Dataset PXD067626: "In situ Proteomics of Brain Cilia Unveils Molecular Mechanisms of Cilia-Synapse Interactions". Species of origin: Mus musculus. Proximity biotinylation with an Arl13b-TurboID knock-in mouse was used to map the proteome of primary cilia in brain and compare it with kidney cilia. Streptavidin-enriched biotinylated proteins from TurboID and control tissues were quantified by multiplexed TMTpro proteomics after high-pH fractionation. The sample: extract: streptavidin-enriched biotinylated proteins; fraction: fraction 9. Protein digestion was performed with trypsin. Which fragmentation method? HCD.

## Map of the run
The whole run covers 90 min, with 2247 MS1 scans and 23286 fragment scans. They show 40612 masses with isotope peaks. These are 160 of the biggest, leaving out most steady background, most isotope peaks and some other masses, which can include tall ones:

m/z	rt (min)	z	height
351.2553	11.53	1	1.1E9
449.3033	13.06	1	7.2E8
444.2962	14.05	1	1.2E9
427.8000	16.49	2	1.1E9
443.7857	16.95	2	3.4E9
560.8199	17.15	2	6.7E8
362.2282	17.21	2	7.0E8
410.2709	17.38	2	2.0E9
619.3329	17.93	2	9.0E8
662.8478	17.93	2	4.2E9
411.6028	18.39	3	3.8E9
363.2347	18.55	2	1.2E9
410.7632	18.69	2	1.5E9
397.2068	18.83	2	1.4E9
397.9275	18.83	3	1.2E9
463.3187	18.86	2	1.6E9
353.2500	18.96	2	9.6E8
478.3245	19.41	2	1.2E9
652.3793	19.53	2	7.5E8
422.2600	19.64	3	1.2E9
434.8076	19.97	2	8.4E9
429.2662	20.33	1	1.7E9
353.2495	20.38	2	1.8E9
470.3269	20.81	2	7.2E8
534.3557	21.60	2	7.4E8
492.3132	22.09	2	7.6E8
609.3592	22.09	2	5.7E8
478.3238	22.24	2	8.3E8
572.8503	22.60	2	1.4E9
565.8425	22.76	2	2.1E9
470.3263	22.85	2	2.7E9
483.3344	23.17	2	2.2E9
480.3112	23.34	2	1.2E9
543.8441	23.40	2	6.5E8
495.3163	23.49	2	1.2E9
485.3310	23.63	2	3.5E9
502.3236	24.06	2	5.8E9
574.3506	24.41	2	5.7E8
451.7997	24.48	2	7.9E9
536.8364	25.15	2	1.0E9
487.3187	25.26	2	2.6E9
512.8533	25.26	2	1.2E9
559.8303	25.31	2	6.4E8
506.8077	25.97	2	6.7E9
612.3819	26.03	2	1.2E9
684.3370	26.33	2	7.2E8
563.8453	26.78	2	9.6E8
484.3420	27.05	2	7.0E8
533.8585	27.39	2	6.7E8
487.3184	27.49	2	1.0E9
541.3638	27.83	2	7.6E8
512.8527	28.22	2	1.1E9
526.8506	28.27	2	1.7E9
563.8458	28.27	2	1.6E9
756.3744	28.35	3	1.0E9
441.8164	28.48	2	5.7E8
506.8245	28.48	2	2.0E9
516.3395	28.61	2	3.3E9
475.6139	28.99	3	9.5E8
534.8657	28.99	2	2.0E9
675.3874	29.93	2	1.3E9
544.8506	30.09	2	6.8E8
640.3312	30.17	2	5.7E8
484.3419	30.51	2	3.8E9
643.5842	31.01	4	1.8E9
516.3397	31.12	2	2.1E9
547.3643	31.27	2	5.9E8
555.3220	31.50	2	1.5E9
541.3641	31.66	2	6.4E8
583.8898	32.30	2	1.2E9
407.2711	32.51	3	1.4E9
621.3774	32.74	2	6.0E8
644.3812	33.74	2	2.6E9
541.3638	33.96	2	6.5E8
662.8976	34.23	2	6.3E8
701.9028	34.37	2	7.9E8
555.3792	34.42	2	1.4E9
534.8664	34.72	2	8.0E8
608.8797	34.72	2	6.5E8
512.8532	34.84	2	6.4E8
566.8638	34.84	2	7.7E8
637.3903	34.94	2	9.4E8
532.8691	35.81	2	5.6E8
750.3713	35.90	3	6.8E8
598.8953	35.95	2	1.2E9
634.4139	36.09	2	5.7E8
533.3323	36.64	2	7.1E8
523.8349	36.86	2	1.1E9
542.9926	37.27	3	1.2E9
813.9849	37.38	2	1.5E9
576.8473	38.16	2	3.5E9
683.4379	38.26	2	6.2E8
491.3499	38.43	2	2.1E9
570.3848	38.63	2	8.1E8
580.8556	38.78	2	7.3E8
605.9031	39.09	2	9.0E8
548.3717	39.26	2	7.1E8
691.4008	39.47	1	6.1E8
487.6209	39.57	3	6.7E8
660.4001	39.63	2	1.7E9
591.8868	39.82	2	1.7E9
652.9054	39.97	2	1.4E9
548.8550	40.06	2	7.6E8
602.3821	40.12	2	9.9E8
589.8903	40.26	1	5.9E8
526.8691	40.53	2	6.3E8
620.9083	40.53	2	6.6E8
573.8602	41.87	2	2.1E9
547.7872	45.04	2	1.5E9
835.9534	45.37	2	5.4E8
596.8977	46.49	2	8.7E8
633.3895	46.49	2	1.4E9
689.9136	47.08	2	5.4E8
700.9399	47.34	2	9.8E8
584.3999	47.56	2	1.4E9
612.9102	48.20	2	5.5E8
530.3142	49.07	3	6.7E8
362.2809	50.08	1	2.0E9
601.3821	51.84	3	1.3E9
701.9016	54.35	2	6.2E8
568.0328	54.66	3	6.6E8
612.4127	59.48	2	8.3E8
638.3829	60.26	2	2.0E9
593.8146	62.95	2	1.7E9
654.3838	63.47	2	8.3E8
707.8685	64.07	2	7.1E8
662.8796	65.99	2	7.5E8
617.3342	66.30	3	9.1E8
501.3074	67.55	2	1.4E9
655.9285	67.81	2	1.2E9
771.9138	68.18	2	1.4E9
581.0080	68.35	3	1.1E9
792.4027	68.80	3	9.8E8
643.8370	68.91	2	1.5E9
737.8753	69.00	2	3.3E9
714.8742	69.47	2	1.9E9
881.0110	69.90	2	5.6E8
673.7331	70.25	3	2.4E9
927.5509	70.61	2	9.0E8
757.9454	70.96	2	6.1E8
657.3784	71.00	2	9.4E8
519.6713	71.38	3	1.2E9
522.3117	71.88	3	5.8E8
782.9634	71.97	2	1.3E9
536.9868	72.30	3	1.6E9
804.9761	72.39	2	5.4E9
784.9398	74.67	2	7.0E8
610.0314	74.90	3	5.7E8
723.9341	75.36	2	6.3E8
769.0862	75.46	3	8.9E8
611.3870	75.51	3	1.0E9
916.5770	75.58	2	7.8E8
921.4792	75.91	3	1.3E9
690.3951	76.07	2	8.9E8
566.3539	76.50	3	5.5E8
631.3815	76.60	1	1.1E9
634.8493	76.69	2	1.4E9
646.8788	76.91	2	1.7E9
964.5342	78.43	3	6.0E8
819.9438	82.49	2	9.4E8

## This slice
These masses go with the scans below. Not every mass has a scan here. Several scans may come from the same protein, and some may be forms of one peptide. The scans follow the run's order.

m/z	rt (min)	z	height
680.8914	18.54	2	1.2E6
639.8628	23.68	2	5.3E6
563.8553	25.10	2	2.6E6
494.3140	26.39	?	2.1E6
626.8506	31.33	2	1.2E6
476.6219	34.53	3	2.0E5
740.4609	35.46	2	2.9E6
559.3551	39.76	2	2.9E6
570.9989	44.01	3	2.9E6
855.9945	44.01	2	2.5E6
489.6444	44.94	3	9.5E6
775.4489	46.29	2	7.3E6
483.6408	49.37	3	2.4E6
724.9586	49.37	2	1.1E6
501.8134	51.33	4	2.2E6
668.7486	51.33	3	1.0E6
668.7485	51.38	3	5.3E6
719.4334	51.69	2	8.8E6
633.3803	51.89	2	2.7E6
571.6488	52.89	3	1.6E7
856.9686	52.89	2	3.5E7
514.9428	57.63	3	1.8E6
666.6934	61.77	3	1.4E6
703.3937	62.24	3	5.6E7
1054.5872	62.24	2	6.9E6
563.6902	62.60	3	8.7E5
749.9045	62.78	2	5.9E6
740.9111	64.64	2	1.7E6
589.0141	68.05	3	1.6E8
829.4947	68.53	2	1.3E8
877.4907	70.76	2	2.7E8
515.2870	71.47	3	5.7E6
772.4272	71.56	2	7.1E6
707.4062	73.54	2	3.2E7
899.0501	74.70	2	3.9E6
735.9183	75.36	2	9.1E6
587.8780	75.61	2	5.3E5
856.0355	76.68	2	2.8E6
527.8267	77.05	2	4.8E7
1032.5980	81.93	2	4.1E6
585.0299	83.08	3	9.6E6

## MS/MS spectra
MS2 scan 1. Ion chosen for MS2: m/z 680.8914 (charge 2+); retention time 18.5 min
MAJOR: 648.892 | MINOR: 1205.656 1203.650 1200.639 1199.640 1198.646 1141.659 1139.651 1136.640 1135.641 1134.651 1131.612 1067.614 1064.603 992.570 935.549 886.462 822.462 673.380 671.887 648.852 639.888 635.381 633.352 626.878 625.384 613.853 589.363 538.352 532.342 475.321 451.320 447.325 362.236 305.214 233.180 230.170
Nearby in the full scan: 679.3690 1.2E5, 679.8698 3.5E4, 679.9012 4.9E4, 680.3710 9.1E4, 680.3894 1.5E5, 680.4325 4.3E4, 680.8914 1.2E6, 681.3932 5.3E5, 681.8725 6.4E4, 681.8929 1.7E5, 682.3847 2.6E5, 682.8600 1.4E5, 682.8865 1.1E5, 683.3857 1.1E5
Labelled peaks: 451.320 is y1; 538.352 is y2; 625.384 is y3; 886.462 is y6; 362.236 is b1; 475.321 is b2; 532.342 is b3; 589.363 is b4; 822.462 is y6-64; 935.549 is y7-64; 447.325 is a2; 648.892 is parent-64^2; 671.887 is parent-18^2; 305.214 is whole tag
Putative peptide: (tmtpro)-GLGGM(ox)SSK(tmtpro), 0.90

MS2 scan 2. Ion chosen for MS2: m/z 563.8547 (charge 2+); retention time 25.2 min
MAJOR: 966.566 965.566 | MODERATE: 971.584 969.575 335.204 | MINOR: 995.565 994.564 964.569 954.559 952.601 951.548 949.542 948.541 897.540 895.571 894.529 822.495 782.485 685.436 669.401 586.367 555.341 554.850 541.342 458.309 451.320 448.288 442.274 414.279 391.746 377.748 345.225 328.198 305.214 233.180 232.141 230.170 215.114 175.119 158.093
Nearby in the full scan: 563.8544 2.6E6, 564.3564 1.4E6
Labelled peaks: 175.119 is y1; 232.141 is y2; 345.225 is y3; 458.309 is y4; 586.367 is y5; 685.436 is y6; 442.274 is b1; 541.342 is b2; 669.401 is b3; 782.485 is b4; 391.746 is b4^2; 895.571 is b5; 448.288 is b5^2; 158.093 is y1-17; 215.114 is y2-17; 328.198 is y3-17; 414.279 is a1; 554.850 is parent-18^2; 555.341 is parent-17^2; 305.214 is whole tag
Putative peptide: (tmtpro)-HVQLLGR, 0.99

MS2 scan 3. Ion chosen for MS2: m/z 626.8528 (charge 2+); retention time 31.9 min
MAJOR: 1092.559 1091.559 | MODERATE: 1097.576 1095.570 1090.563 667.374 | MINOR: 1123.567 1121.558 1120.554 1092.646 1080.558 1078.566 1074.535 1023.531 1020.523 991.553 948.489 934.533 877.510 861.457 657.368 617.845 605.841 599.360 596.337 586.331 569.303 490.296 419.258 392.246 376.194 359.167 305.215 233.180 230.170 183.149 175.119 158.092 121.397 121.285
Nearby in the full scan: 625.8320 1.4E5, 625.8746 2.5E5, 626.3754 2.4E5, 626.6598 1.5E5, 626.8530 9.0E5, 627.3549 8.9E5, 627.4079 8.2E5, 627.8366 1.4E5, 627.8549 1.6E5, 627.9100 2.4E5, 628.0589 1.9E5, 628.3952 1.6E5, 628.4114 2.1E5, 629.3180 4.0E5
Labelled peaks: 175.119 is y1; 376.194 is y4; 586.331 is y6; 657.368 is y7; 861.457 is y9; 392.246 is b1; 596.337 is b3; 667.374 is b4; 877.510 is b6; 934.533 is b7; 991.553 is b8; 158.092 is y1-17; 359.167 is y4-17; 569.303 is y6-17; 617.845 is parent-18^2; 305.215 is whole tag
Putative peptide: (tmtpro)-SGFAPIGGSR, 0.99

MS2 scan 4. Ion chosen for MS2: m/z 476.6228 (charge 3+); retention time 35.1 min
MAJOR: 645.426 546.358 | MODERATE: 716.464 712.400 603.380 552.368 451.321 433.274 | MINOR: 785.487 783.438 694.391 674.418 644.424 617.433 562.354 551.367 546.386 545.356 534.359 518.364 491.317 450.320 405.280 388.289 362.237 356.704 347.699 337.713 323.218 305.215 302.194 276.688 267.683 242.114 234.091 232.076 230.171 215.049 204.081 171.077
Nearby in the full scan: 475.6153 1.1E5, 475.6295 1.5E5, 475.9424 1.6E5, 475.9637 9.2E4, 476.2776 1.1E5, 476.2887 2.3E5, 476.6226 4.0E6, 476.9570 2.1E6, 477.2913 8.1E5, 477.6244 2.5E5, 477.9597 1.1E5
Labelled peaks: 451.321 is y1; 552.368 is y2; 276.688 is y2^2; 712.400 is y3; 356.704 is y3^2; 783.438 is y4; 433.274 is b1; 546.358 is b2; 645.426 is b3; 716.464 is b4; 534.359 is y2-18; 267.683 is y2-18^2; 694.391 is y3-18; 347.699 is y3-18^2; 405.280 is a1; 518.364 is a2; 617.433 is a3; 204.081 is internal-AC(cam)-28; 232.076 is internal-AC(cam); 305.215 is whole tag
Putative peptide: (tmtpro)-QLVAC(cam)TK(tmtpro), 0.99

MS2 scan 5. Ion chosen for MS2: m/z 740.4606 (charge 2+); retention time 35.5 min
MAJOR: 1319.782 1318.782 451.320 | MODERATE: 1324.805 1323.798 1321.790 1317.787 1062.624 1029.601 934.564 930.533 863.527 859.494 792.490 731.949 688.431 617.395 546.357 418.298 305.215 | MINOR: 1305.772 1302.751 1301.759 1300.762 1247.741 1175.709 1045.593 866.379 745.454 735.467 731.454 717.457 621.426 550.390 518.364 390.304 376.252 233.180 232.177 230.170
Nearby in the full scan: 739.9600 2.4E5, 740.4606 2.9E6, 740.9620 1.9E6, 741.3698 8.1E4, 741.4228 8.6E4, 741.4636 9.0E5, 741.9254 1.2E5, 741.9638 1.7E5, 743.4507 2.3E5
Labelled peaks: 451.320 is y1; 550.390 is y2; 621.426 is y3; 735.467 is y4; 792.490 is y5; 863.527 is y6; 934.564 is y7; 1062.624 is y8; 418.298 is b1; 546.357 is b2; 617.395 is b3; 688.431 is b4; 745.454 is b5; 859.494 is b6; 930.533 is b7; 1029.601 is b8; 717.457 is y4-18; 1045.593 is y8-17; 390.304 is a1; 518.364 is a2; 731.454 is parent-18^2; 731.949 is parent-17^2; 305.215 is whole tag
Putative peptide: (tmtpro)-LQAAGNAVK(tmtpro), 0.99

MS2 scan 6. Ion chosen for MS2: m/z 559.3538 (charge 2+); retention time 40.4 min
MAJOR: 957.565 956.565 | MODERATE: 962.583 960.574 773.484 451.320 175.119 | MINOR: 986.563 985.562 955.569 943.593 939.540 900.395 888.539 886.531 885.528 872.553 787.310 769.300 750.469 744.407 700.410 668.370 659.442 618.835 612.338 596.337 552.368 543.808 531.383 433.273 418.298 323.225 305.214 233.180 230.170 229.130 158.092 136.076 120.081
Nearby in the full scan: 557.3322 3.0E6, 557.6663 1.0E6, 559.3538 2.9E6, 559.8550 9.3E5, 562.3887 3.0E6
Labelled peaks: 175.119 is y1; 700.410 is y6; 418.298 is b1; 531.383 is b2; 659.442 is b3; 773.484 is b4; 872.553 is b5; 943.593 is b6; 158.092 is y1-17; 229.130 is y2-17; 305.214 is whole tag
Putative peptide: (tmtpro)-LLQNVAR, 0.98

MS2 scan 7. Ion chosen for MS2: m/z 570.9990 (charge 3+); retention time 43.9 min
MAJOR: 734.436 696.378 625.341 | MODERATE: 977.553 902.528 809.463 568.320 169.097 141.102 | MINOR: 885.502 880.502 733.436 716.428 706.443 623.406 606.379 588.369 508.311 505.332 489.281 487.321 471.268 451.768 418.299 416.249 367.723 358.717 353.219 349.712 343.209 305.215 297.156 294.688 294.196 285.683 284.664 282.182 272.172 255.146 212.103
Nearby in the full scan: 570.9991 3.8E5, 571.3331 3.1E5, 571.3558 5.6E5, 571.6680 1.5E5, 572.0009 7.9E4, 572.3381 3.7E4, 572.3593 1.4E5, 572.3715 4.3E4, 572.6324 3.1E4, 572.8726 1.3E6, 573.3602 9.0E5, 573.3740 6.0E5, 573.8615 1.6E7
Labelled peaks: 272.172 is y2; 343.209 is y3; 471.268 is y5; 568.320 is y6; 284.664 is y6^2; 625.341 is y7; 696.378 is y8; 809.463 is y9; 880.502 is y10; 977.553 is y11; 489.281 is y11^2; 418.299 is b1; 505.332 is b2; 606.379 is b3; 734.436 is b4; 902.528 is b6; 255.146 is y2-17; 487.321 is b2-18; 588.369 is b3-18; 716.428 is b4-18; 885.502 is b6-17; 706.443 is a4; 141.102 is internal-PA-28; 169.097 is internal-PA; 212.103 is internal-GPG; 282.182 is internal-PAL; 297.156 is internal-QPA; 353.219 is internal-PALA; 305.215 is whole tag
Putative peptide: (tmtpro)-LSTQPALAGPGAAPR, 0.99

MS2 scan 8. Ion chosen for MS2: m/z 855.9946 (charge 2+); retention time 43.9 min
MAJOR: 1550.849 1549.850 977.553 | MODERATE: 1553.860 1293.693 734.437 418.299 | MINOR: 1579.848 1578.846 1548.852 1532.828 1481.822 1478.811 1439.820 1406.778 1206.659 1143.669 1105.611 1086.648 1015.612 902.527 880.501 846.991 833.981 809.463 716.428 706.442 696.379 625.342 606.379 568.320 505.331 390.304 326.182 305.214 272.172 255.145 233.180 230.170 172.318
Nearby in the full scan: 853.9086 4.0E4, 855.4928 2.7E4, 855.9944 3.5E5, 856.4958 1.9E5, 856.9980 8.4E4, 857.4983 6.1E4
Same neutral mass as scan 7, in a different charge state and at about the same time. The peaks in common include that scan's b6, y2, y6, y7, y8, y9, y10 and y11.
Labelled peaks: 272.172 is y2; 568.320 is y6; 625.342 is y7; 696.379 is y8; 809.463 is y9; 880.501 is y10; 977.553 is y11; 1105.611 is y12; 1206.659 is y13; 1293.693 is y14; 418.299 is b1; 505.331 is b2; 606.379 is b3; 734.437 is b4; 902.527 is b6; 1015.612 is b7; 1086.648 is b8; 1143.669 is b9; 1439.820 is b13; 255.145 is y2-17; 326.182 is y3-17; 716.428 is b4-18; 390.304 is a1; 706.442 is a4; 846.991 is parent-18^2; 305.214 is whole tag
Putative peptide: (tmtpro)-LSTQPALAGPGAAPR, 0.99

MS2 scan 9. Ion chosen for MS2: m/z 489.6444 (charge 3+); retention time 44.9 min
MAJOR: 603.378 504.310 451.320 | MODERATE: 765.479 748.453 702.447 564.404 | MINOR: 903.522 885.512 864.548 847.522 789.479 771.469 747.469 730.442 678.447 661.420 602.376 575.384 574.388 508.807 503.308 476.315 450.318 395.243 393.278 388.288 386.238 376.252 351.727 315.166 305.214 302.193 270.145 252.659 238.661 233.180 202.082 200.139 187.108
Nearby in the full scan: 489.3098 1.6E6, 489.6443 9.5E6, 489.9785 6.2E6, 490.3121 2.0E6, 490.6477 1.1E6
Labelled peaks: 451.320 is y1; 564.404 is y2; 678.447 is y3; 765.479 is y4; 864.548 is y5; 376.252 is b1; 504.310 is b2; 603.378 is b3; 702.447 is b4; 789.479 is b5; 903.522 is b6; 661.420 is y3-17; 747.469 is y4-18; 748.453 is y4-17; 847.522 is y5-17; 771.469 is b5-18; 885.512 is b6-18; 476.315 is a2; 575.384 is a3; 187.108 is internal-VS; 202.082 is internal-SN; 315.166 is internal-SNL; 305.214 is whole tag
Putative peptide: (tmtpro)-AQVVSNLK(tmtpro), 0.99

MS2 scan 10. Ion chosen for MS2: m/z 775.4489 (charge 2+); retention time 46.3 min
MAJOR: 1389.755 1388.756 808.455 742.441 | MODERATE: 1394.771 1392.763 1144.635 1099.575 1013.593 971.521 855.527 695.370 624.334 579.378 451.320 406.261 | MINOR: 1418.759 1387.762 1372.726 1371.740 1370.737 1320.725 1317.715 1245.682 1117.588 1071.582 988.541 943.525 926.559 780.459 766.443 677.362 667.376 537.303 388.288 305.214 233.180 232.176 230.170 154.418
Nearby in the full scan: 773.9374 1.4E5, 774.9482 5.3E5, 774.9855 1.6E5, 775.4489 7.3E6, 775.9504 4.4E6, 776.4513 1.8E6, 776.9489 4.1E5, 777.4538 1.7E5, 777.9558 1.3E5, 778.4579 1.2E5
Labelled peaks: 451.320 is y1; 579.378 is y2; 742.441 is y3; 855.527 is y4; 926.559 is y5; 1013.593 is y6; 1144.635 is y7; 406.261 is b1; 537.303 is b2; 624.334 is b3; 695.370 is b4; 808.455 is b5; 971.521 is b6; 1099.575 is b7; 677.362 is b4-18; 667.376 is a4; 780.459 is a5; 943.525 is a6; 1071.582 is a7; 766.443 is parent-18^2; 305.214 is whole tag
Putative peptide: (tmtpro)-TMSAIYQK(tmtpro), 0.99

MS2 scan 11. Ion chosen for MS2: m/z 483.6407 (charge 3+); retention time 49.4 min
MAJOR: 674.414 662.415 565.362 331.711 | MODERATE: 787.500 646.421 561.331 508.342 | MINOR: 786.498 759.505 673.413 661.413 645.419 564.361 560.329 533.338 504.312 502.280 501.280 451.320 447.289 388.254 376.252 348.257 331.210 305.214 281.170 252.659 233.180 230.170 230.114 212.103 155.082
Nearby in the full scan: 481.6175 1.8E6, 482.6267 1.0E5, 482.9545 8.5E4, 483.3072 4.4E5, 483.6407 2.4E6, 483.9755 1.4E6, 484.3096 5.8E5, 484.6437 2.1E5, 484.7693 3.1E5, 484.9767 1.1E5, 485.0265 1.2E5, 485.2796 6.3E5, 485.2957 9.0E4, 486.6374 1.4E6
Labelled peaks: 451.320 is y1; 508.342 is y2; 565.362 is y3; 662.415 is y4; 331.711 is y4^2; 388.254 is y5^2; 376.252 is b1; 447.289 is b2; 504.312 is b3; 561.331 is b4; 674.414 is b5; 787.500 is b6; 348.257 is a1; 533.338 is a4; 646.421 is a5; 759.505 is a6; 155.082 is internal-PG; 212.103 is internal-PGG; 305.214 is whole tag
Putative peptide: (tmtpro)-AAGGLLPGGK(tmtpro), 0.99

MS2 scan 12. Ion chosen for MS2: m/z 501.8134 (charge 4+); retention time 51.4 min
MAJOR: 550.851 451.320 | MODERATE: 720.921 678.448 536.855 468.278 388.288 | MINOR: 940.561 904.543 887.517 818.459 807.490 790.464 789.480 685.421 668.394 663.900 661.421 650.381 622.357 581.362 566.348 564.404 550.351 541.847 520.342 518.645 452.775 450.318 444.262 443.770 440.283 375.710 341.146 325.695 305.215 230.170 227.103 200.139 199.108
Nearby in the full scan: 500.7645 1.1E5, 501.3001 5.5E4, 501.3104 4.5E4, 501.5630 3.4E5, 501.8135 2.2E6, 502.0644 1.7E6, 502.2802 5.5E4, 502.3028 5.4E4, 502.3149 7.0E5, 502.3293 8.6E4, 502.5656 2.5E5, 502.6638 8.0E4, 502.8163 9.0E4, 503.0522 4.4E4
Labelled peaks: 451.320 is y1; 564.404 is y2; 678.448 is y3; 807.490 is y4; 904.543 is y5; 452.775 is y5^2; 468.278 is b1; 581.362 is b2; 668.394 is b3; 550.851 is b4^2; 663.900 is b6^2; 720.921 is b7^2; 661.421 is y3-17; 789.480 is y4-18; 790.464 is y4-17; 887.517 is y5-17; 443.770 is y5-18^2; 444.262 is y5-17^2; 650.381 is b3-18; 541.847 is b4-18^2; 440.283 is a1; 199.108 is internal-PE-28; 227.103 is internal-PE; 341.146 is internal-PEN; 520.342 is internal-SK(tmtpro); 305.215 is whole tag
Putative peptide: (tmtpro)-YISK(tmtpro)PENLK(tmtpro), 0.99

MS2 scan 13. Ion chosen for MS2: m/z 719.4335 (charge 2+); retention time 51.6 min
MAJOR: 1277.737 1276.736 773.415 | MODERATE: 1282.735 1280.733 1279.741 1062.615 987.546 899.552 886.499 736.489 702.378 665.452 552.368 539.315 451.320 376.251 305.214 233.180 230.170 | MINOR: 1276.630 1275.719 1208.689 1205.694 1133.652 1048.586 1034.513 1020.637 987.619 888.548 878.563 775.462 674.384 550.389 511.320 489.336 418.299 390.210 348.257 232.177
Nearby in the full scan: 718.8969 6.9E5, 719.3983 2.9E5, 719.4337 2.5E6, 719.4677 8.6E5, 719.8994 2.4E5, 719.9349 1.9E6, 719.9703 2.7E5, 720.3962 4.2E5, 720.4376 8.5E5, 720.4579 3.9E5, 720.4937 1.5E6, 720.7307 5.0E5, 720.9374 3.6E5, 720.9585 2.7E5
Labelled peaks: 451.320 is y1; 552.368 is y2; 665.452 is y3; 736.489 is y4; 899.552 is y5; 1062.615 is y6; 376.251 is b1; 539.315 is b2; 702.378 is b3; 773.415 is b4; 886.499 is b5; 987.546 is b6; 348.257 is a1; 511.320 is a2; 674.384 is a3; 305.214 is whole tag
Putative peptide: (tmtpro)-AYYALTK(tmtpro), 0.99

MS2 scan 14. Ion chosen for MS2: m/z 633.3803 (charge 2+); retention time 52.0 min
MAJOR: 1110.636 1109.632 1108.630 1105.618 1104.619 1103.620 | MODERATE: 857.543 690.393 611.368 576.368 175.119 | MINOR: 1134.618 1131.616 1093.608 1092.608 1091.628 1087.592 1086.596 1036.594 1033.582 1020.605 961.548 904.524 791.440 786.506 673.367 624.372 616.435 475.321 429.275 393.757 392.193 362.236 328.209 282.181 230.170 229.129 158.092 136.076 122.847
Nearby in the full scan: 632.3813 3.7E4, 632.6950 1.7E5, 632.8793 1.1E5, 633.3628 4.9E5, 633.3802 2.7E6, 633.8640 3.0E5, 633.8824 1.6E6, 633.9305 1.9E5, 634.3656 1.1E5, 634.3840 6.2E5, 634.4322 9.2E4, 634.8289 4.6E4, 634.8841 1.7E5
Labelled peaks: 175.119 is y1; 690.393 is y6; 791.440 is y7; 904.524 is y8; 362.236 is b1; 475.321 is b2; 576.368 is b3; 786.506 is b5; 857.543 is b6; 1020.605 is b7; 158.092 is y1-17; 229.129 is y2-17; 392.193 is y3-17; 673.367 is y6-17; 624.372 is parent-18^2; 282.181 is internal-PLA; 136.076 is imm Y
Putative peptide: (tmtpro)-GLTPLAYAR, 0.99

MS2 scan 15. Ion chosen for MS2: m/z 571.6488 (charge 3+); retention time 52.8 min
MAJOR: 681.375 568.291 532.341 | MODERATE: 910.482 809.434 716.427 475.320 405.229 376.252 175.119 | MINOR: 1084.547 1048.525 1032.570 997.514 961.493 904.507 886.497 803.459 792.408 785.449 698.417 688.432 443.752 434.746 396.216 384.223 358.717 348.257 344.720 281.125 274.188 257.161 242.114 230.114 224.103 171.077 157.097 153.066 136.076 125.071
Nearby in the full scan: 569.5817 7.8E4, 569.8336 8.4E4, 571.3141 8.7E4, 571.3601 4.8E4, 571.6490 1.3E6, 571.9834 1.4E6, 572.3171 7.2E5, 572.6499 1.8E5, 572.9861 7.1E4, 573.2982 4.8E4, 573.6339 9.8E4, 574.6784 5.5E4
Labelled peaks: 175.119 is y1; 274.188 is y2; 405.229 is y3; 568.291 is y4; 681.375 is y5; 809.434 is y6; 910.482 is y7; 997.514 is y8; 1084.547 is y9; 376.252 is b1; 475.320 is b2; 532.341 is b3; 716.427 is b5; 803.459 is b6; 904.507 is b7; 1032.570 is b8; 257.161 is y2-17; 792.408 is y6-17; 698.417 is b5-18; 785.449 is b6-18; 886.497 is b7-18; 348.257 is a1; 688.432 is a5; 157.097 is internal-VG; 224.103 is internal-GPS-18; 230.114 is internal-TQ; 242.114 is internal-GPS; 136.076 is imm Y
Putative peptide: (tmtpro)-AVGPSSTQLYMVR, 0.99

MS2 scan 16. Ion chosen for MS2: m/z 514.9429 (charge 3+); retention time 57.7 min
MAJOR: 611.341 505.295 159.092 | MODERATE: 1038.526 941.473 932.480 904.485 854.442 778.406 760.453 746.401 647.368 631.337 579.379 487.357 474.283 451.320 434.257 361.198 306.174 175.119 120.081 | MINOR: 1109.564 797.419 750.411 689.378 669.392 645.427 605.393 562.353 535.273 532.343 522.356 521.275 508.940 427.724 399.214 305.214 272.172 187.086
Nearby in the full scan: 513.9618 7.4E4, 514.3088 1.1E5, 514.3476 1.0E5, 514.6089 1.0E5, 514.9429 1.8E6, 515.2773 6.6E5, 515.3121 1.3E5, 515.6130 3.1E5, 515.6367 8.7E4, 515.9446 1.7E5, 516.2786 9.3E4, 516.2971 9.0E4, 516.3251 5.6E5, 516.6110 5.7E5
Labelled peaks: 175.119 is y1; 361.198 is y2; 474.283 is y3; 611.341 is y4; 306.174 is y4^2; 797.419 is y5; 399.214 is y5^2; 854.442 is y6; 427.724 is y6^2; 941.473 is y7; 1038.526 is y8; 1109.564 is y9; 434.257 is b1; 505.295 is b2; 689.378 is b4; 746.401 is b5; 932.480 is b6; 535.273 is b7^2; 904.485 is a6; 508.940 is parent-18^3; 159.092 is imm W; 305.214 is whole tag
Putative peptide: (tmtpro)-EAPSGWHLWR, 0.99

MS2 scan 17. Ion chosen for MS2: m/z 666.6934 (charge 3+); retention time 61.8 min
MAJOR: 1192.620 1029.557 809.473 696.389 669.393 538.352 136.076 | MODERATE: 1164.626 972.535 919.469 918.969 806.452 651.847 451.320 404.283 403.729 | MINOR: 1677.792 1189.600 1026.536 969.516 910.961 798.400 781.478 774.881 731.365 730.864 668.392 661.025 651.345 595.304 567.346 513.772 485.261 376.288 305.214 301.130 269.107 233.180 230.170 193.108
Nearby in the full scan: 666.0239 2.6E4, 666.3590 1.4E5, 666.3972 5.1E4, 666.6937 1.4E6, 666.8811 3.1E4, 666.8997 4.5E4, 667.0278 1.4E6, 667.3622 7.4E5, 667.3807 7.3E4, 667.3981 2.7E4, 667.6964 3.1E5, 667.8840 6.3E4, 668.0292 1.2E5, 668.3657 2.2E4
Labelled peaks: 451.320 is y1; 538.352 is y2; 669.393 is y3; 806.452 is y4; 403.729 is y4^2; 969.516 is y5; 485.261 is y5^2; 1026.536 is y6; 513.772 is y6^2; 1189.600 is y7; 595.304 is y7^2; 651.847 is y8^2; 404.283 is b1; 567.346 is b2; 696.389 is b3; 809.473 is b4; 972.535 is b5; 1029.557 is b6; 1192.620 is b7; 730.864 is b9^2; 376.288 is a1; 668.392 is a3; 781.478 is a4; 1164.626 is a7; 269.107 is internal-HM; 301.130 is internal-YH; 136.076 is imm Y; 305.214 is whole tag; 731.365 is b9^2 iso1
Putative peptide: (tmtpro)-VYEIYGYHMSK(tmtpro), 0.99

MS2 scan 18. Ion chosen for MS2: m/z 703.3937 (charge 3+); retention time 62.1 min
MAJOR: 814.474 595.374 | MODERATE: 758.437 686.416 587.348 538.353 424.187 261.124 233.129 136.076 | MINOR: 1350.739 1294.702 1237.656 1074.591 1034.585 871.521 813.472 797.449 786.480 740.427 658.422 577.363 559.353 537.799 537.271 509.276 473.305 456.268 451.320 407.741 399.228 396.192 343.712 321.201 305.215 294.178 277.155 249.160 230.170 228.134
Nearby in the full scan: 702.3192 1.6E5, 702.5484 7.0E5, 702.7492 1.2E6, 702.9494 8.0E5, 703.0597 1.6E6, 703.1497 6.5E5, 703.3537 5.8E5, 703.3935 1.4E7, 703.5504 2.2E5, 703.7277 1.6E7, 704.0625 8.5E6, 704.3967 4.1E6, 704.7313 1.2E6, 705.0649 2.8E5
Labelled peaks: 451.320 is y1; 538.353 is y2; 595.374 is y3; 758.437 is y4; 871.521 is y5; 1034.585 is y6; 1294.702 is y8; 473.305 is b2; 587.348 is b3; 686.416 is b4; 814.474 is b5; 1074.591 is b7; 1237.656 is b8; 1350.739 is b9; 577.363 is y3-18; 740.427 is y4-18; 797.449 is b5-17; 559.353 is a3; 658.422 is a4; 786.480 is a5; 228.134 is internal-VQ; 233.129 is internal-PY-28; 249.160 is internal-YL-28; 261.124 is internal-PY; 277.155 is internal-YL; 424.187 is internal-PYY; 537.271 is internal-PYYL; 136.076 is imm Y; 305.215 is whole tag
Putative peptide: (tmtpro)-PANVQPYYLYGSK(tmtpro), 0.99

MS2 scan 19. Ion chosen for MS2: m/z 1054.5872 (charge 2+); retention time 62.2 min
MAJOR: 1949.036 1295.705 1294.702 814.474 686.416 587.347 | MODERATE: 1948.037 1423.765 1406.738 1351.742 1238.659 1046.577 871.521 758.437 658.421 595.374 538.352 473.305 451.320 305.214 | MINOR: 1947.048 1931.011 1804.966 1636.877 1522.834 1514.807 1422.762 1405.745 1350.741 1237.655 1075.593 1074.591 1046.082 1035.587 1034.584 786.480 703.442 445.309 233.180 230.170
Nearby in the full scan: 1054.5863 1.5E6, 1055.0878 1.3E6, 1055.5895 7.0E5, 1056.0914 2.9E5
The same neutral mass as scan 18, at another charge and at about the same time. Shared peaks include scan 18's b9, y1, y2, y3, y4, y5, y6 and y8.
Labelled peaks: 451.320 is y1; 538.352 is y2; 595.374 is y3; 758.437 is y4; 871.521 is y5; 1034.584 is y6; 1294.702 is y8; 1422.762 is y9; 473.305 is b2; 587.347 is b3; 686.416 is b4; 814.474 is b5; 1074.591 is b7; 1237.655 is b8; 1350.741 is b9; 1405.745 is y9-17; 445.309 is a2; 658.421 is a4; 786.480 is a5; 1046.082 is parent-17^2; 305.214 is whole tag; 1035.587 is y6 iso1; 1075.593 is b7 iso1; 1238.659 is b8 iso1; 1406.738 is y9-17 iso1
Putative peptide: (tmtpro)-PANVQPYYLYGSK(tmtpro), 0.99

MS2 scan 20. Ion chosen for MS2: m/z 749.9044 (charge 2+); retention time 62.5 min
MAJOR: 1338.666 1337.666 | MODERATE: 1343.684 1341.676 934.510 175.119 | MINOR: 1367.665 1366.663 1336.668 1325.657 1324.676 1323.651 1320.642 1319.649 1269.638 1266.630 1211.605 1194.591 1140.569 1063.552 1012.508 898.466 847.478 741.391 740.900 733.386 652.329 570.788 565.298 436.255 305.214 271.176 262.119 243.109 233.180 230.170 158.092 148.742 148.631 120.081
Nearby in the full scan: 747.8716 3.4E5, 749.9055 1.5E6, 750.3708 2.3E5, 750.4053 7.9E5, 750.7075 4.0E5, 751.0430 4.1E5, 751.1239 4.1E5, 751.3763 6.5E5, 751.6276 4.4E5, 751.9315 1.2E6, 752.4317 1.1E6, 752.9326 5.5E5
Labelled peaks: 175.119 is y1; 847.478 is y7; 934.510 is y8; 1063.552 is y9; 436.255 is b1; 565.298 is b2; 652.329 is b3; 898.466 is b5; 1012.508 is b6; 1140.569 is b7; 1211.605 is b8; 158.092 is y1-17; 271.176 is y2-17; 733.386 is b4-18; 740.900 is parent-18^2; 741.391 is parent-17^2; 120.081 is imm F; 305.214 is whole tag
Putative peptide: (tmtpro)-MESVFNQAIR, 0.99

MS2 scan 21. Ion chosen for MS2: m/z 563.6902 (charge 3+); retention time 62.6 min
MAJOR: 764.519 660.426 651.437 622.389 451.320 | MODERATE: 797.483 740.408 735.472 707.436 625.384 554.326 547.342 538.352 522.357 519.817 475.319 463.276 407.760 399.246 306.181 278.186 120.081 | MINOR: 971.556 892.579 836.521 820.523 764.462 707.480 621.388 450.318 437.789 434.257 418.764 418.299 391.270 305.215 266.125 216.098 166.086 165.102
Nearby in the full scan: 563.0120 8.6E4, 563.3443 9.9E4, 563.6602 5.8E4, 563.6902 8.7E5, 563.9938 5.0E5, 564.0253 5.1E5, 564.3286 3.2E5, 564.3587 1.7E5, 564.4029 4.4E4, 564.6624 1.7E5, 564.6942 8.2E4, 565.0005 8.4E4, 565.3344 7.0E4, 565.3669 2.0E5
Labelled peaks: 451.320 is y1; 651.437 is y3; 764.519 is y4; 892.579 is y5; 434.257 is b1; 547.342 is b2; 660.426 is b3; 797.483 is b4; 399.246 is b4^2; 463.276 is b5^2; 519.817 is b6^2; 437.789 is y5-18^2; 554.326 is b7-18^2; 266.125 is internal-HQ; 305.215 is whole tag
Putative peptide: (tmtpro)-EIIHQLSIK(tmtpro), 0.95

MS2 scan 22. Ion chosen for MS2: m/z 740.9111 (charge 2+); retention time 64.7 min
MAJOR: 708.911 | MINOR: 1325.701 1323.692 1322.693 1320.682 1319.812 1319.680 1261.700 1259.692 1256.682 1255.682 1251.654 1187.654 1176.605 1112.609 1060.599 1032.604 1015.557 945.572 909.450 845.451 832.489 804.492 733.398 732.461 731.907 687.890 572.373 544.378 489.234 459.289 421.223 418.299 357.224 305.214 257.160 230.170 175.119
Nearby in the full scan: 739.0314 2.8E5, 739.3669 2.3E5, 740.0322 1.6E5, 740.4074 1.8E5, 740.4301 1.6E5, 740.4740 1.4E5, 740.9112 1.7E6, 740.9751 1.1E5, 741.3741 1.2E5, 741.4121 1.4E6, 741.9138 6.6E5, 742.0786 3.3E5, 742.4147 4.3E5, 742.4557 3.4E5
Labelled peaks: 175.119 is y1; 421.223 is y3; 909.450 is y7; 459.289 is b2; 572.373 is b3; 832.489 is b5; 945.572 is b6; 1060.599 is b7; 257.160 is y2-17; 357.224 is y3-64; 845.451 is y7-64; 1015.557 is y9-64; 544.378 is a3; 804.492 is a5; 1032.604 is a7; 708.911 is parent-64^2; 731.907 is parent-18^2; 489.234 is internal-PYLD; 305.214 is whole tag
Putative peptide: (tmtpro)-PGLPYLDM(ox)VR, 0.99

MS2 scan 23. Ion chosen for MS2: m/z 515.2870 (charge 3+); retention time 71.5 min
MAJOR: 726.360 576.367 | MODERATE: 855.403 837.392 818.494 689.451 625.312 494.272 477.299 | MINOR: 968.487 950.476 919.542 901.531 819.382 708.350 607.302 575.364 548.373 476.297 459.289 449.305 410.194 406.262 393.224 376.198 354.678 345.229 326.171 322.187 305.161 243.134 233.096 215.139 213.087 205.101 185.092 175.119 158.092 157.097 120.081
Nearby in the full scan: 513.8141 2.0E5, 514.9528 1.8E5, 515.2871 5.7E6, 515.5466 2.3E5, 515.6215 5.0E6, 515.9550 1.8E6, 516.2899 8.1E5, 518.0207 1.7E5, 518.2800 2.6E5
Labelled peaks: 175.119 is y1; 322.187 is y2; 393.224 is y3; 494.272 is y4; 625.312 is y5; 726.360 is y6; 855.403 is y7; 968.487 is y8; 406.262 is b1; 477.299 is b2; 576.367 is b3; 689.451 is b4; 818.494 is b5; 919.542 is b6; 158.092 is y1-17; 305.161 is y2-17; 376.198 is y3-17; 607.302 is y5-18; 708.350 is y6-18; 354.678 is y6-18^2; 837.392 is y7-18; 950.476 is y8-18; 459.289 is b2-18; 901.531 is b6-18; 449.305 is a2; 548.373 is a3; 205.101 is internal-TM-28; 215.139 is internal-LE-28; 233.096 is internal-TM; 243.134 is internal-LE; 120.081 is imm F
Putative peptide: (tmtpro)-TAVLETMTAFR, 0.99

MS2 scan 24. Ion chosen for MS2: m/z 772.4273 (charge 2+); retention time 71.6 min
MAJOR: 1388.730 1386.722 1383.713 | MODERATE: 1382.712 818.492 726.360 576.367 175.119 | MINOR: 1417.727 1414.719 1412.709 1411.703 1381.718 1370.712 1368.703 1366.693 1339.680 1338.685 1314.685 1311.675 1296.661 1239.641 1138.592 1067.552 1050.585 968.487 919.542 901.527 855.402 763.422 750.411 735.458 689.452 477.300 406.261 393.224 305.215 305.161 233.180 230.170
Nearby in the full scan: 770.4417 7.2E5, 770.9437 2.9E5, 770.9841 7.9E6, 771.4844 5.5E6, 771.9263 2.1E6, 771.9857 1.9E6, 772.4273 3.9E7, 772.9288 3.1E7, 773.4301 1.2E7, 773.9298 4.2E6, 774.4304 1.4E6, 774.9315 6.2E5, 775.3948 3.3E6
The same neutral mass as scan 23, at another charge and at about the same time. Recurring here: scan 23's b4, b5, b6, y1, y3, y6, y7 and y8.
Labelled peaks: 175.119 is y1; 393.224 is y3; 726.360 is y6; 855.402 is y7; 968.487 is y8; 1067.552 is y9; 1138.592 is y10; 406.261 is b1; 477.300 is b2; 576.367 is b3; 689.452 is b4; 818.492 is b5; 919.542 is b6; 1050.585 is b7; 305.161 is y2-17; 901.527 is b6-18; 763.422 is parent-18^2; 305.215 is whole tag
Putative peptide: (tmtpro)-TAVLETMTAFR, 0.99

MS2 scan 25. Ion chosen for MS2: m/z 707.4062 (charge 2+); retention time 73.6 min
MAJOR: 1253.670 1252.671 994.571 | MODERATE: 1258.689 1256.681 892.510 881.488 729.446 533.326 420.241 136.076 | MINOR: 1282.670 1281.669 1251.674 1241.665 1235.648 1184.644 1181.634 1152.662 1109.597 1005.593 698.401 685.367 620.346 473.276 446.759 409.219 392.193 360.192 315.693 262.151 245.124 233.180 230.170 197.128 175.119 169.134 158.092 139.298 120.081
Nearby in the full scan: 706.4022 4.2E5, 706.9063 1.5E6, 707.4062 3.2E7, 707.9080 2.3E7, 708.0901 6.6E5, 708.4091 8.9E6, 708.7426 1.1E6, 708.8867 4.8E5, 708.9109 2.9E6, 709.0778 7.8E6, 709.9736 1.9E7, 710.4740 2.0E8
Labelled peaks: 175.119 is y1; 262.151 is y2; 409.219 is y3; 685.367 is y5; 881.488 is y7; 994.571 is y8; 420.241 is b1; 533.326 is b2; 729.446 is b4; 892.510 is b5; 1005.593 is b6; 1152.662 is b7; 158.092 is y1-17; 245.124 is y2-17; 392.193 is y3-17; 698.401 is parent-18^2; 169.134 is internal-PV-28; 197.128 is internal-PV; 360.192 is internal-PVY; 473.276 is internal-IPVY; 620.346 is internal-PVYLF; 120.081 is imm F; 136.076 is imm Y
Putative peptide: (tmtpro)-DIPVYLFSR, 0.99

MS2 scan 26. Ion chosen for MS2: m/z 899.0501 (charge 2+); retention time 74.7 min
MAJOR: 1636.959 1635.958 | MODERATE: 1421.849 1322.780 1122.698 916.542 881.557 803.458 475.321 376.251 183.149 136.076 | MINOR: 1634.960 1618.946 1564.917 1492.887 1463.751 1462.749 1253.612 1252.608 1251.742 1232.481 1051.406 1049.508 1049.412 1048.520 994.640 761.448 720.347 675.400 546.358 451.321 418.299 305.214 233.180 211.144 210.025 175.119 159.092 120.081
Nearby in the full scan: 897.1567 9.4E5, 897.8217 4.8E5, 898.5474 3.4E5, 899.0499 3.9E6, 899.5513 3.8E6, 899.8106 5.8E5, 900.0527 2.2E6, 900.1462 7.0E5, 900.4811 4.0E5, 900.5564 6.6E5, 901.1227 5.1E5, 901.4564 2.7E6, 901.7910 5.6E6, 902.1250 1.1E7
Labelled peaks: 175.119 is y1; 881.557 is y8; 994.640 is y9; 1122.698 is y10; 1251.742 is y11; 1322.780 is y12; 1421.849 is y13; 376.251 is b1; 475.321 is b2; 546.358 is b3; 675.400 is b4; 803.458 is b5; 916.542 is b6; 183.149 is internal-IP-28; 211.144 is internal-IP; 305.214 is whole tag
Putative peptide: (tmtpro)-AVAEQIPLLVQGVR, 0.99

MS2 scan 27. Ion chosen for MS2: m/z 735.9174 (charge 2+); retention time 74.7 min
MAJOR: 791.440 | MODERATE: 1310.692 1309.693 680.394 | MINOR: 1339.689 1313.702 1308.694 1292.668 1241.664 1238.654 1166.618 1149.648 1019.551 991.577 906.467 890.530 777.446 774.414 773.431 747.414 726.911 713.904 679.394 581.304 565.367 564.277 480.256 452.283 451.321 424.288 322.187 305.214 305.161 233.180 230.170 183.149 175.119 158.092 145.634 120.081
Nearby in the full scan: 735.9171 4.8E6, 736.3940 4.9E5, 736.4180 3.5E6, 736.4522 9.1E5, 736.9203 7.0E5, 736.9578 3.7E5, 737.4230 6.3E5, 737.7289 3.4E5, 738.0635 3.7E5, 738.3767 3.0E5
Labelled peaks: 175.119 is y1; 322.187 is y2; 480.256 is y4; 581.304 is y5; 791.440 is y7; 906.467 is y8; 1019.551 is y9; 452.283 is b1; 565.367 is b2; 680.394 is b3; 777.446 is b4; 890.530 is b5; 991.577 is b6; 1149.648 is b8; 158.092 is y1-17; 305.161 is y2-17; 564.277 is y5-17; 773.431 is y7-18; 774.414 is y7-17; 424.288 is a1; 726.911 is parent-18^2; 120.081 is imm F; 305.214 is whole tag
Putative peptide: (tmtpro)-FLDPITGTFR, 0.99

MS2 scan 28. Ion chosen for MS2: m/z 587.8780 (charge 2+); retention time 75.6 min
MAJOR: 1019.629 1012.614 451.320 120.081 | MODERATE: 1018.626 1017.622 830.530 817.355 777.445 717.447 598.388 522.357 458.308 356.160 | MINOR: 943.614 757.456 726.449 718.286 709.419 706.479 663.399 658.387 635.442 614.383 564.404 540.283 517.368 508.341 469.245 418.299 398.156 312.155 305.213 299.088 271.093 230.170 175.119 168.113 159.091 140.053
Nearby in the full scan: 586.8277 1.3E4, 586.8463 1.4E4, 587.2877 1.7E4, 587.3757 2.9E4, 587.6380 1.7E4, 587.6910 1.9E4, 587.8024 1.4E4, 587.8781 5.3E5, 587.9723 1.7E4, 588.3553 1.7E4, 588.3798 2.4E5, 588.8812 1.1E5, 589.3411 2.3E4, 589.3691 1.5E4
Labelled peaks: 175.119 is y1; 458.308 is y4; 658.387 is y6; 757.456 is y7; 418.299 is b1; 517.368 is b2; 717.447 is b4; 830.530 is b5; 943.614 is b6; 305.213 is whole tag
Putative peptide: (tmtpro)-LVAELLGR, 0.99

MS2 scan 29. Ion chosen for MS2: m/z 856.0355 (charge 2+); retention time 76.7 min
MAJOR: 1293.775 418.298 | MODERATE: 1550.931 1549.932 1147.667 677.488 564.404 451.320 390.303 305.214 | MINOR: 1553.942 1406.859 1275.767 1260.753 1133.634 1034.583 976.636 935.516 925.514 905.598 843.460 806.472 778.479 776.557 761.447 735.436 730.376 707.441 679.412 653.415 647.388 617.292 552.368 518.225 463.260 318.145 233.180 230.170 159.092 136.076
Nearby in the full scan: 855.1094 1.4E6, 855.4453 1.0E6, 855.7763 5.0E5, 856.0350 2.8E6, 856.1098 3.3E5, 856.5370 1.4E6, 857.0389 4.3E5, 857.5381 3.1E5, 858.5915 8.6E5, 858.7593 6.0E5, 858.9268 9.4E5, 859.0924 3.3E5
Labelled peaks: 451.320 is y1; 564.404 is y2; 677.488 is y3; 776.557 is y4; 905.598 is y5; 976.636 is y6; 1293.775 is y9; 647.388 is y9^2; 418.298 is b1; 735.436 is b4; 806.472 is b5; 935.516 is b6; 1034.583 is b7; 1147.667 is b8; 1260.753 is b9; 1275.767 is y9-18; 390.303 is a1; 707.441 is a4; 778.479 is a5; 318.145 is internal-PGY; 518.225 is internal-PGYAE; 617.292 is internal-PGYAEV; 136.076 is imm Y; 305.214 is whole tag
Putative peptide: (tmtpro)-LPGYAEVLLK(tmtpro), 0.99

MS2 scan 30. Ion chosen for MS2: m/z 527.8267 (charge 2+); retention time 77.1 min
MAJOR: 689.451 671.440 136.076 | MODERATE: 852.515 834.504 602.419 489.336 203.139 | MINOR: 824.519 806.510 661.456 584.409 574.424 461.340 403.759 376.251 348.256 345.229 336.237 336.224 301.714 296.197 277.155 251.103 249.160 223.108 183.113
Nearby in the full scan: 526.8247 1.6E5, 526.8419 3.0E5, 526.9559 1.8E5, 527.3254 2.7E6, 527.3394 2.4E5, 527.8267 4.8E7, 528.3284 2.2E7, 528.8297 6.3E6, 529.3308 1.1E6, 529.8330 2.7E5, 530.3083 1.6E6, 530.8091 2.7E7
Labelled peaks: 203.139 is y2; 376.251 is b1; 489.336 is b2; 602.419 is b3; 689.451 is b4; 852.515 is b5; 584.409 is b3-18; 671.440 is b4-18; 834.504 is b5-18; 348.256 is a1; 461.340 is a2; 574.424 is a3; 661.456 is a4; 824.519 is a5; 223.108 is internal-SY-28; 249.160 is internal-YL-28; 251.103 is internal-SY; 277.155 is internal-YL; 136.076 is imm Y
Putative peptide: (tmtpro)-AILSYLA, 0.98

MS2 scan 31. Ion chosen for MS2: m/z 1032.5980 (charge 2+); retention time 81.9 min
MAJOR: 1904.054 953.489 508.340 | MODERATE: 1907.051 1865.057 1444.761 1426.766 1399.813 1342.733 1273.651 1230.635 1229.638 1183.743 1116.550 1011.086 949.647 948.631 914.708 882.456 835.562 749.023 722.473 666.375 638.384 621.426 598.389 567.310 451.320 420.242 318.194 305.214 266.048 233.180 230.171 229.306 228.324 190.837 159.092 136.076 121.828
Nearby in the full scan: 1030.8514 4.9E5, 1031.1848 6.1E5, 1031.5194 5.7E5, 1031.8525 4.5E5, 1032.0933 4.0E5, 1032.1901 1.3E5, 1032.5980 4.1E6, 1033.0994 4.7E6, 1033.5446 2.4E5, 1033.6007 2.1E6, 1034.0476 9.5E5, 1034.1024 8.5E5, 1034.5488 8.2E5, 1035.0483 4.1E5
Labelled peaks: 451.320 is y1; 508.340 is y2; 621.426 is y3; 722.473 is y4; 835.562 is y5; 948.631 is y6; 420.242 is b1; 567.310 is b2; 666.375 is b3; 882.456 is b5; 953.489 is b6; 1116.550 is b7; 1229.638 is b8; 1342.733 is b9; 638.384 is a3; 136.076 is imm Y; 305.214 is whole tag; 1230.635 is b8 iso1
Putative peptide: (tmtpro)-DFVSEAYLITLGK(tmtpro), 0.50; alternatively (tmtpro)-DFVSEAYLLTLGK(tmtpro), 0.50
The I/L forms fit the peaks equally well.

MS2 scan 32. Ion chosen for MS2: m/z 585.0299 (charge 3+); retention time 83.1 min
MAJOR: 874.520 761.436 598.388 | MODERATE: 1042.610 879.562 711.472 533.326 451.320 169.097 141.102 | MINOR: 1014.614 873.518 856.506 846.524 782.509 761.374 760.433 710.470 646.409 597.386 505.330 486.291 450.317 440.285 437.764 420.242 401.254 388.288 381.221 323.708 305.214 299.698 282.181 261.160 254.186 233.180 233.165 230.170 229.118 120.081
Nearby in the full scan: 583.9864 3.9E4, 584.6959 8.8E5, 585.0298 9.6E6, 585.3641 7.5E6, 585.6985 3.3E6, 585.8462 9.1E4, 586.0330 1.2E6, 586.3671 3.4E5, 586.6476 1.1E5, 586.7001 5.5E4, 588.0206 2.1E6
Labelled peaks: 451.320 is y1; 598.388 is y2; 299.698 is y2^2; 711.472 is y3; 782.509 is y4; 879.562 is y5; 440.285 is y5^2; 420.242 is b1; 533.326 is b2; 646.409 is b3; 761.436 is b4; 874.520 is b5; 1042.610 is b7; 856.506 is b5-18; 505.330 is a2; 846.524 is a5; 1014.614 is a7; 141.102 is internal-PA-28; 169.097 is internal-PA; 229.118 is internal-ID; 233.165 is internal-LF-28; 261.160 is internal-LF; 282.181 is internal-LPA; 120.081 is imm F; 305.214 is whole tag
Putative peptide: (tmtpro)-DIIDLPALFK(tmtpro), 0.99

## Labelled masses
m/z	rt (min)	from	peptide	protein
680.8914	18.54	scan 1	(tmtpro)-GLGGM(ox)SSK(tmtpro)	Padi2
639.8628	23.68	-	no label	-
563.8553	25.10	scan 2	(tmtpro)-HVQLLGR	Cyfip2 (or a close relative)
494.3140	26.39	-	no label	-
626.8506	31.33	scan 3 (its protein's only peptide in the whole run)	(tmtpro)-SGFAPIGGSR	Inpp5b (rests on one peptide)
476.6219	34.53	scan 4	(tmtpro)-QLVAC(cam)TK(tmtpro)	Tln1
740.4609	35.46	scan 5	(tmtpro)-LQAAGNAVK(tmtpro)	Tln1
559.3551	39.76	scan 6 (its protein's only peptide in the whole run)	(tmtpro)-LLQNVAR	Ints3 (or a close relative) (rests on one peptide)
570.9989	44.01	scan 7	(tmtpro)-LSTQPALAGPGAAPR	Usp8
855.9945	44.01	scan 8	(tmtpro)-LSTQPALAGPGAAPR	Usp8
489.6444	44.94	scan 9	(tmtpro)-AQVVSNLK(tmtpro)	Tln1
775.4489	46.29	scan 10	(tmtpro)-TMSAIYQK(tmtpro)	Strip1 (or a close relative)
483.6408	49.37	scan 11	(tmtpro)-AAGGLLPGGK(tmtpro)	Strip1
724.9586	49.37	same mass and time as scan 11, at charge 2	(tmtpro)-AAGGLLPGGK(tmtpro)	Strip1
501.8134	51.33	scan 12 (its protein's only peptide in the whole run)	(tmtpro)-YISK(tmtpro)PENLK(tmtpro)	Cab39 (or a close relative) (rests on one peptide)
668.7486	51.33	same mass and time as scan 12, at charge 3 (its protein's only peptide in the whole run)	(tmtpro)-YISK(tmtpro)PENLK(tmtpro)	Cab39 (or a close relative) (rests on one peptide)
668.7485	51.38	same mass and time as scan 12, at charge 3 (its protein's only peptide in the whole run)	(tmtpro)-YISK(tmtpro)PENLK(tmtpro)	Cab39 (or a close relative) (rests on one peptide)
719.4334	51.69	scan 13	(tmtpro)-AYYALTK(tmtpro)	Cyfip2
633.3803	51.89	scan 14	(tmtpro)-GLTPLAYAR	Agap3
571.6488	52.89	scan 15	(tmtpro)-AVGPSSTQLYMVR	Cyfip2 (or a close relative)
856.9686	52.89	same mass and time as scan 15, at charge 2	(tmtpro)-AVGPSSTQLYMVR	Cyfip2 (or a close relative)
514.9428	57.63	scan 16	(tmtpro)-EAPSGWHLWR	Ubr2
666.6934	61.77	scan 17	(tmtpro)-VYEIYGYHMSK(tmtpro)	Pgm2l1
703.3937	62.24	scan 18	(tmtpro)-PANVQPYYLYGSK(tmtpro)	Cyfip2
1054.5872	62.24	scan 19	(tmtpro)-PANVQPYYLYGSK(tmtpro)	Cyfip2
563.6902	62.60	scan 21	(tmtpro)-EIIHQLSIK(tmtpro)	Ubr2
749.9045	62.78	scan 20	(tmtpro)-MESVFNQAIR	Cyfip2
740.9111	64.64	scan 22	(tmtpro)-PGLPYLDM(ox)VR	Alad
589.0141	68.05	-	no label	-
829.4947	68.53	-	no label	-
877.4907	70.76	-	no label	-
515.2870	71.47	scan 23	(tmtpro)-TAVLETMTAFR	Alad
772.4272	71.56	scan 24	(tmtpro)-TAVLETMTAFR	Alad
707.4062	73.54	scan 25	(tmtpro)-DIPVYLFSR	Pgm2l1
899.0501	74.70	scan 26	(tmtpro)-AVAEQIPLLVQGVR	Tln1
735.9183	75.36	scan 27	(tmtpro)-FLDPITGTFR	Usp8
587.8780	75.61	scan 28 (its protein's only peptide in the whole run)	(tmtpro)-LVAELLGR	Akap17a (rests on one peptide)
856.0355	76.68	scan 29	(tmtpro)-LPGYAEVLLK(tmtpro)	Birc6
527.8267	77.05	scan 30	(tmtpro)-AILSYLA	Gsta4
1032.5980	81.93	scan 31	(tmtpro)-DFVSEAYLITLGK(tmtpro) (I or L uncertain)	Cyfip2 (or a close relative)
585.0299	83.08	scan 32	(tmtpro)-DIIDLPALFK(tmtpro)	Padi2

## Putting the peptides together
- Scans 1 and 32: 2 peptides of Protein-arginine deiminase type-2 (Padi2, Q08642). These scans cover residues 525-532 and 573-582 of its 673 residues.
- Scans 2, 13, 15, 18, 19, 20 and 31: 6 peptides of Cytoplasmic FMR1-interacting protein 2 (Cyfip2, Q5SQX6). These scans cover residues 151-163, 467-476, 550-562, 674-680, 753-759 and 879-891 of its 1253 residues. 3 of the peptides could also come from a close relative.
- Scans 4, 5, 9 and 26: 4 peptides of Talin-1 (Tln1, P26039). These scans cover residues 715-721, 958-971, 1299-1306 and 2456-2464 of its 2541 residues.
- Scans 7, 8 and 27: 2 peptides of Ubiquitin carboxyl-terminal hydrolase 8 (Usp8, Q80U87). These scans cover residues 374-388 and 620-629 of its 1080 residues.
- Scans 10 and 11: 2 peptides of Striatin-interacting protein 1 (Strip1, Q8C079). These scans cover residues 38-47 and 735-742 of its 837 residues. 1 of the peptides could also come from a close relative.
- Scans 16 and 21: 2 peptides of E3 ubiquitin-protein ligase UBR2 (Ubr2, Q6WKZ8). These scans cover residues 781-789 and 1497-1506 of its 1755 residues.
- Scans 17 and 25: 2 peptides of Glucose 1,6-bisphosphate synthase (Pgm2l1, Q8CAA7). These scans cover residues 142-150 and 477-487 of its 621 residues.
- Scans 22, 23 and 24: 2 peptides of Delta-aminolevulinic acid dehydratase (Alad, P10518). These scans cover residues 253-262 and 298-308 of its 330 residues.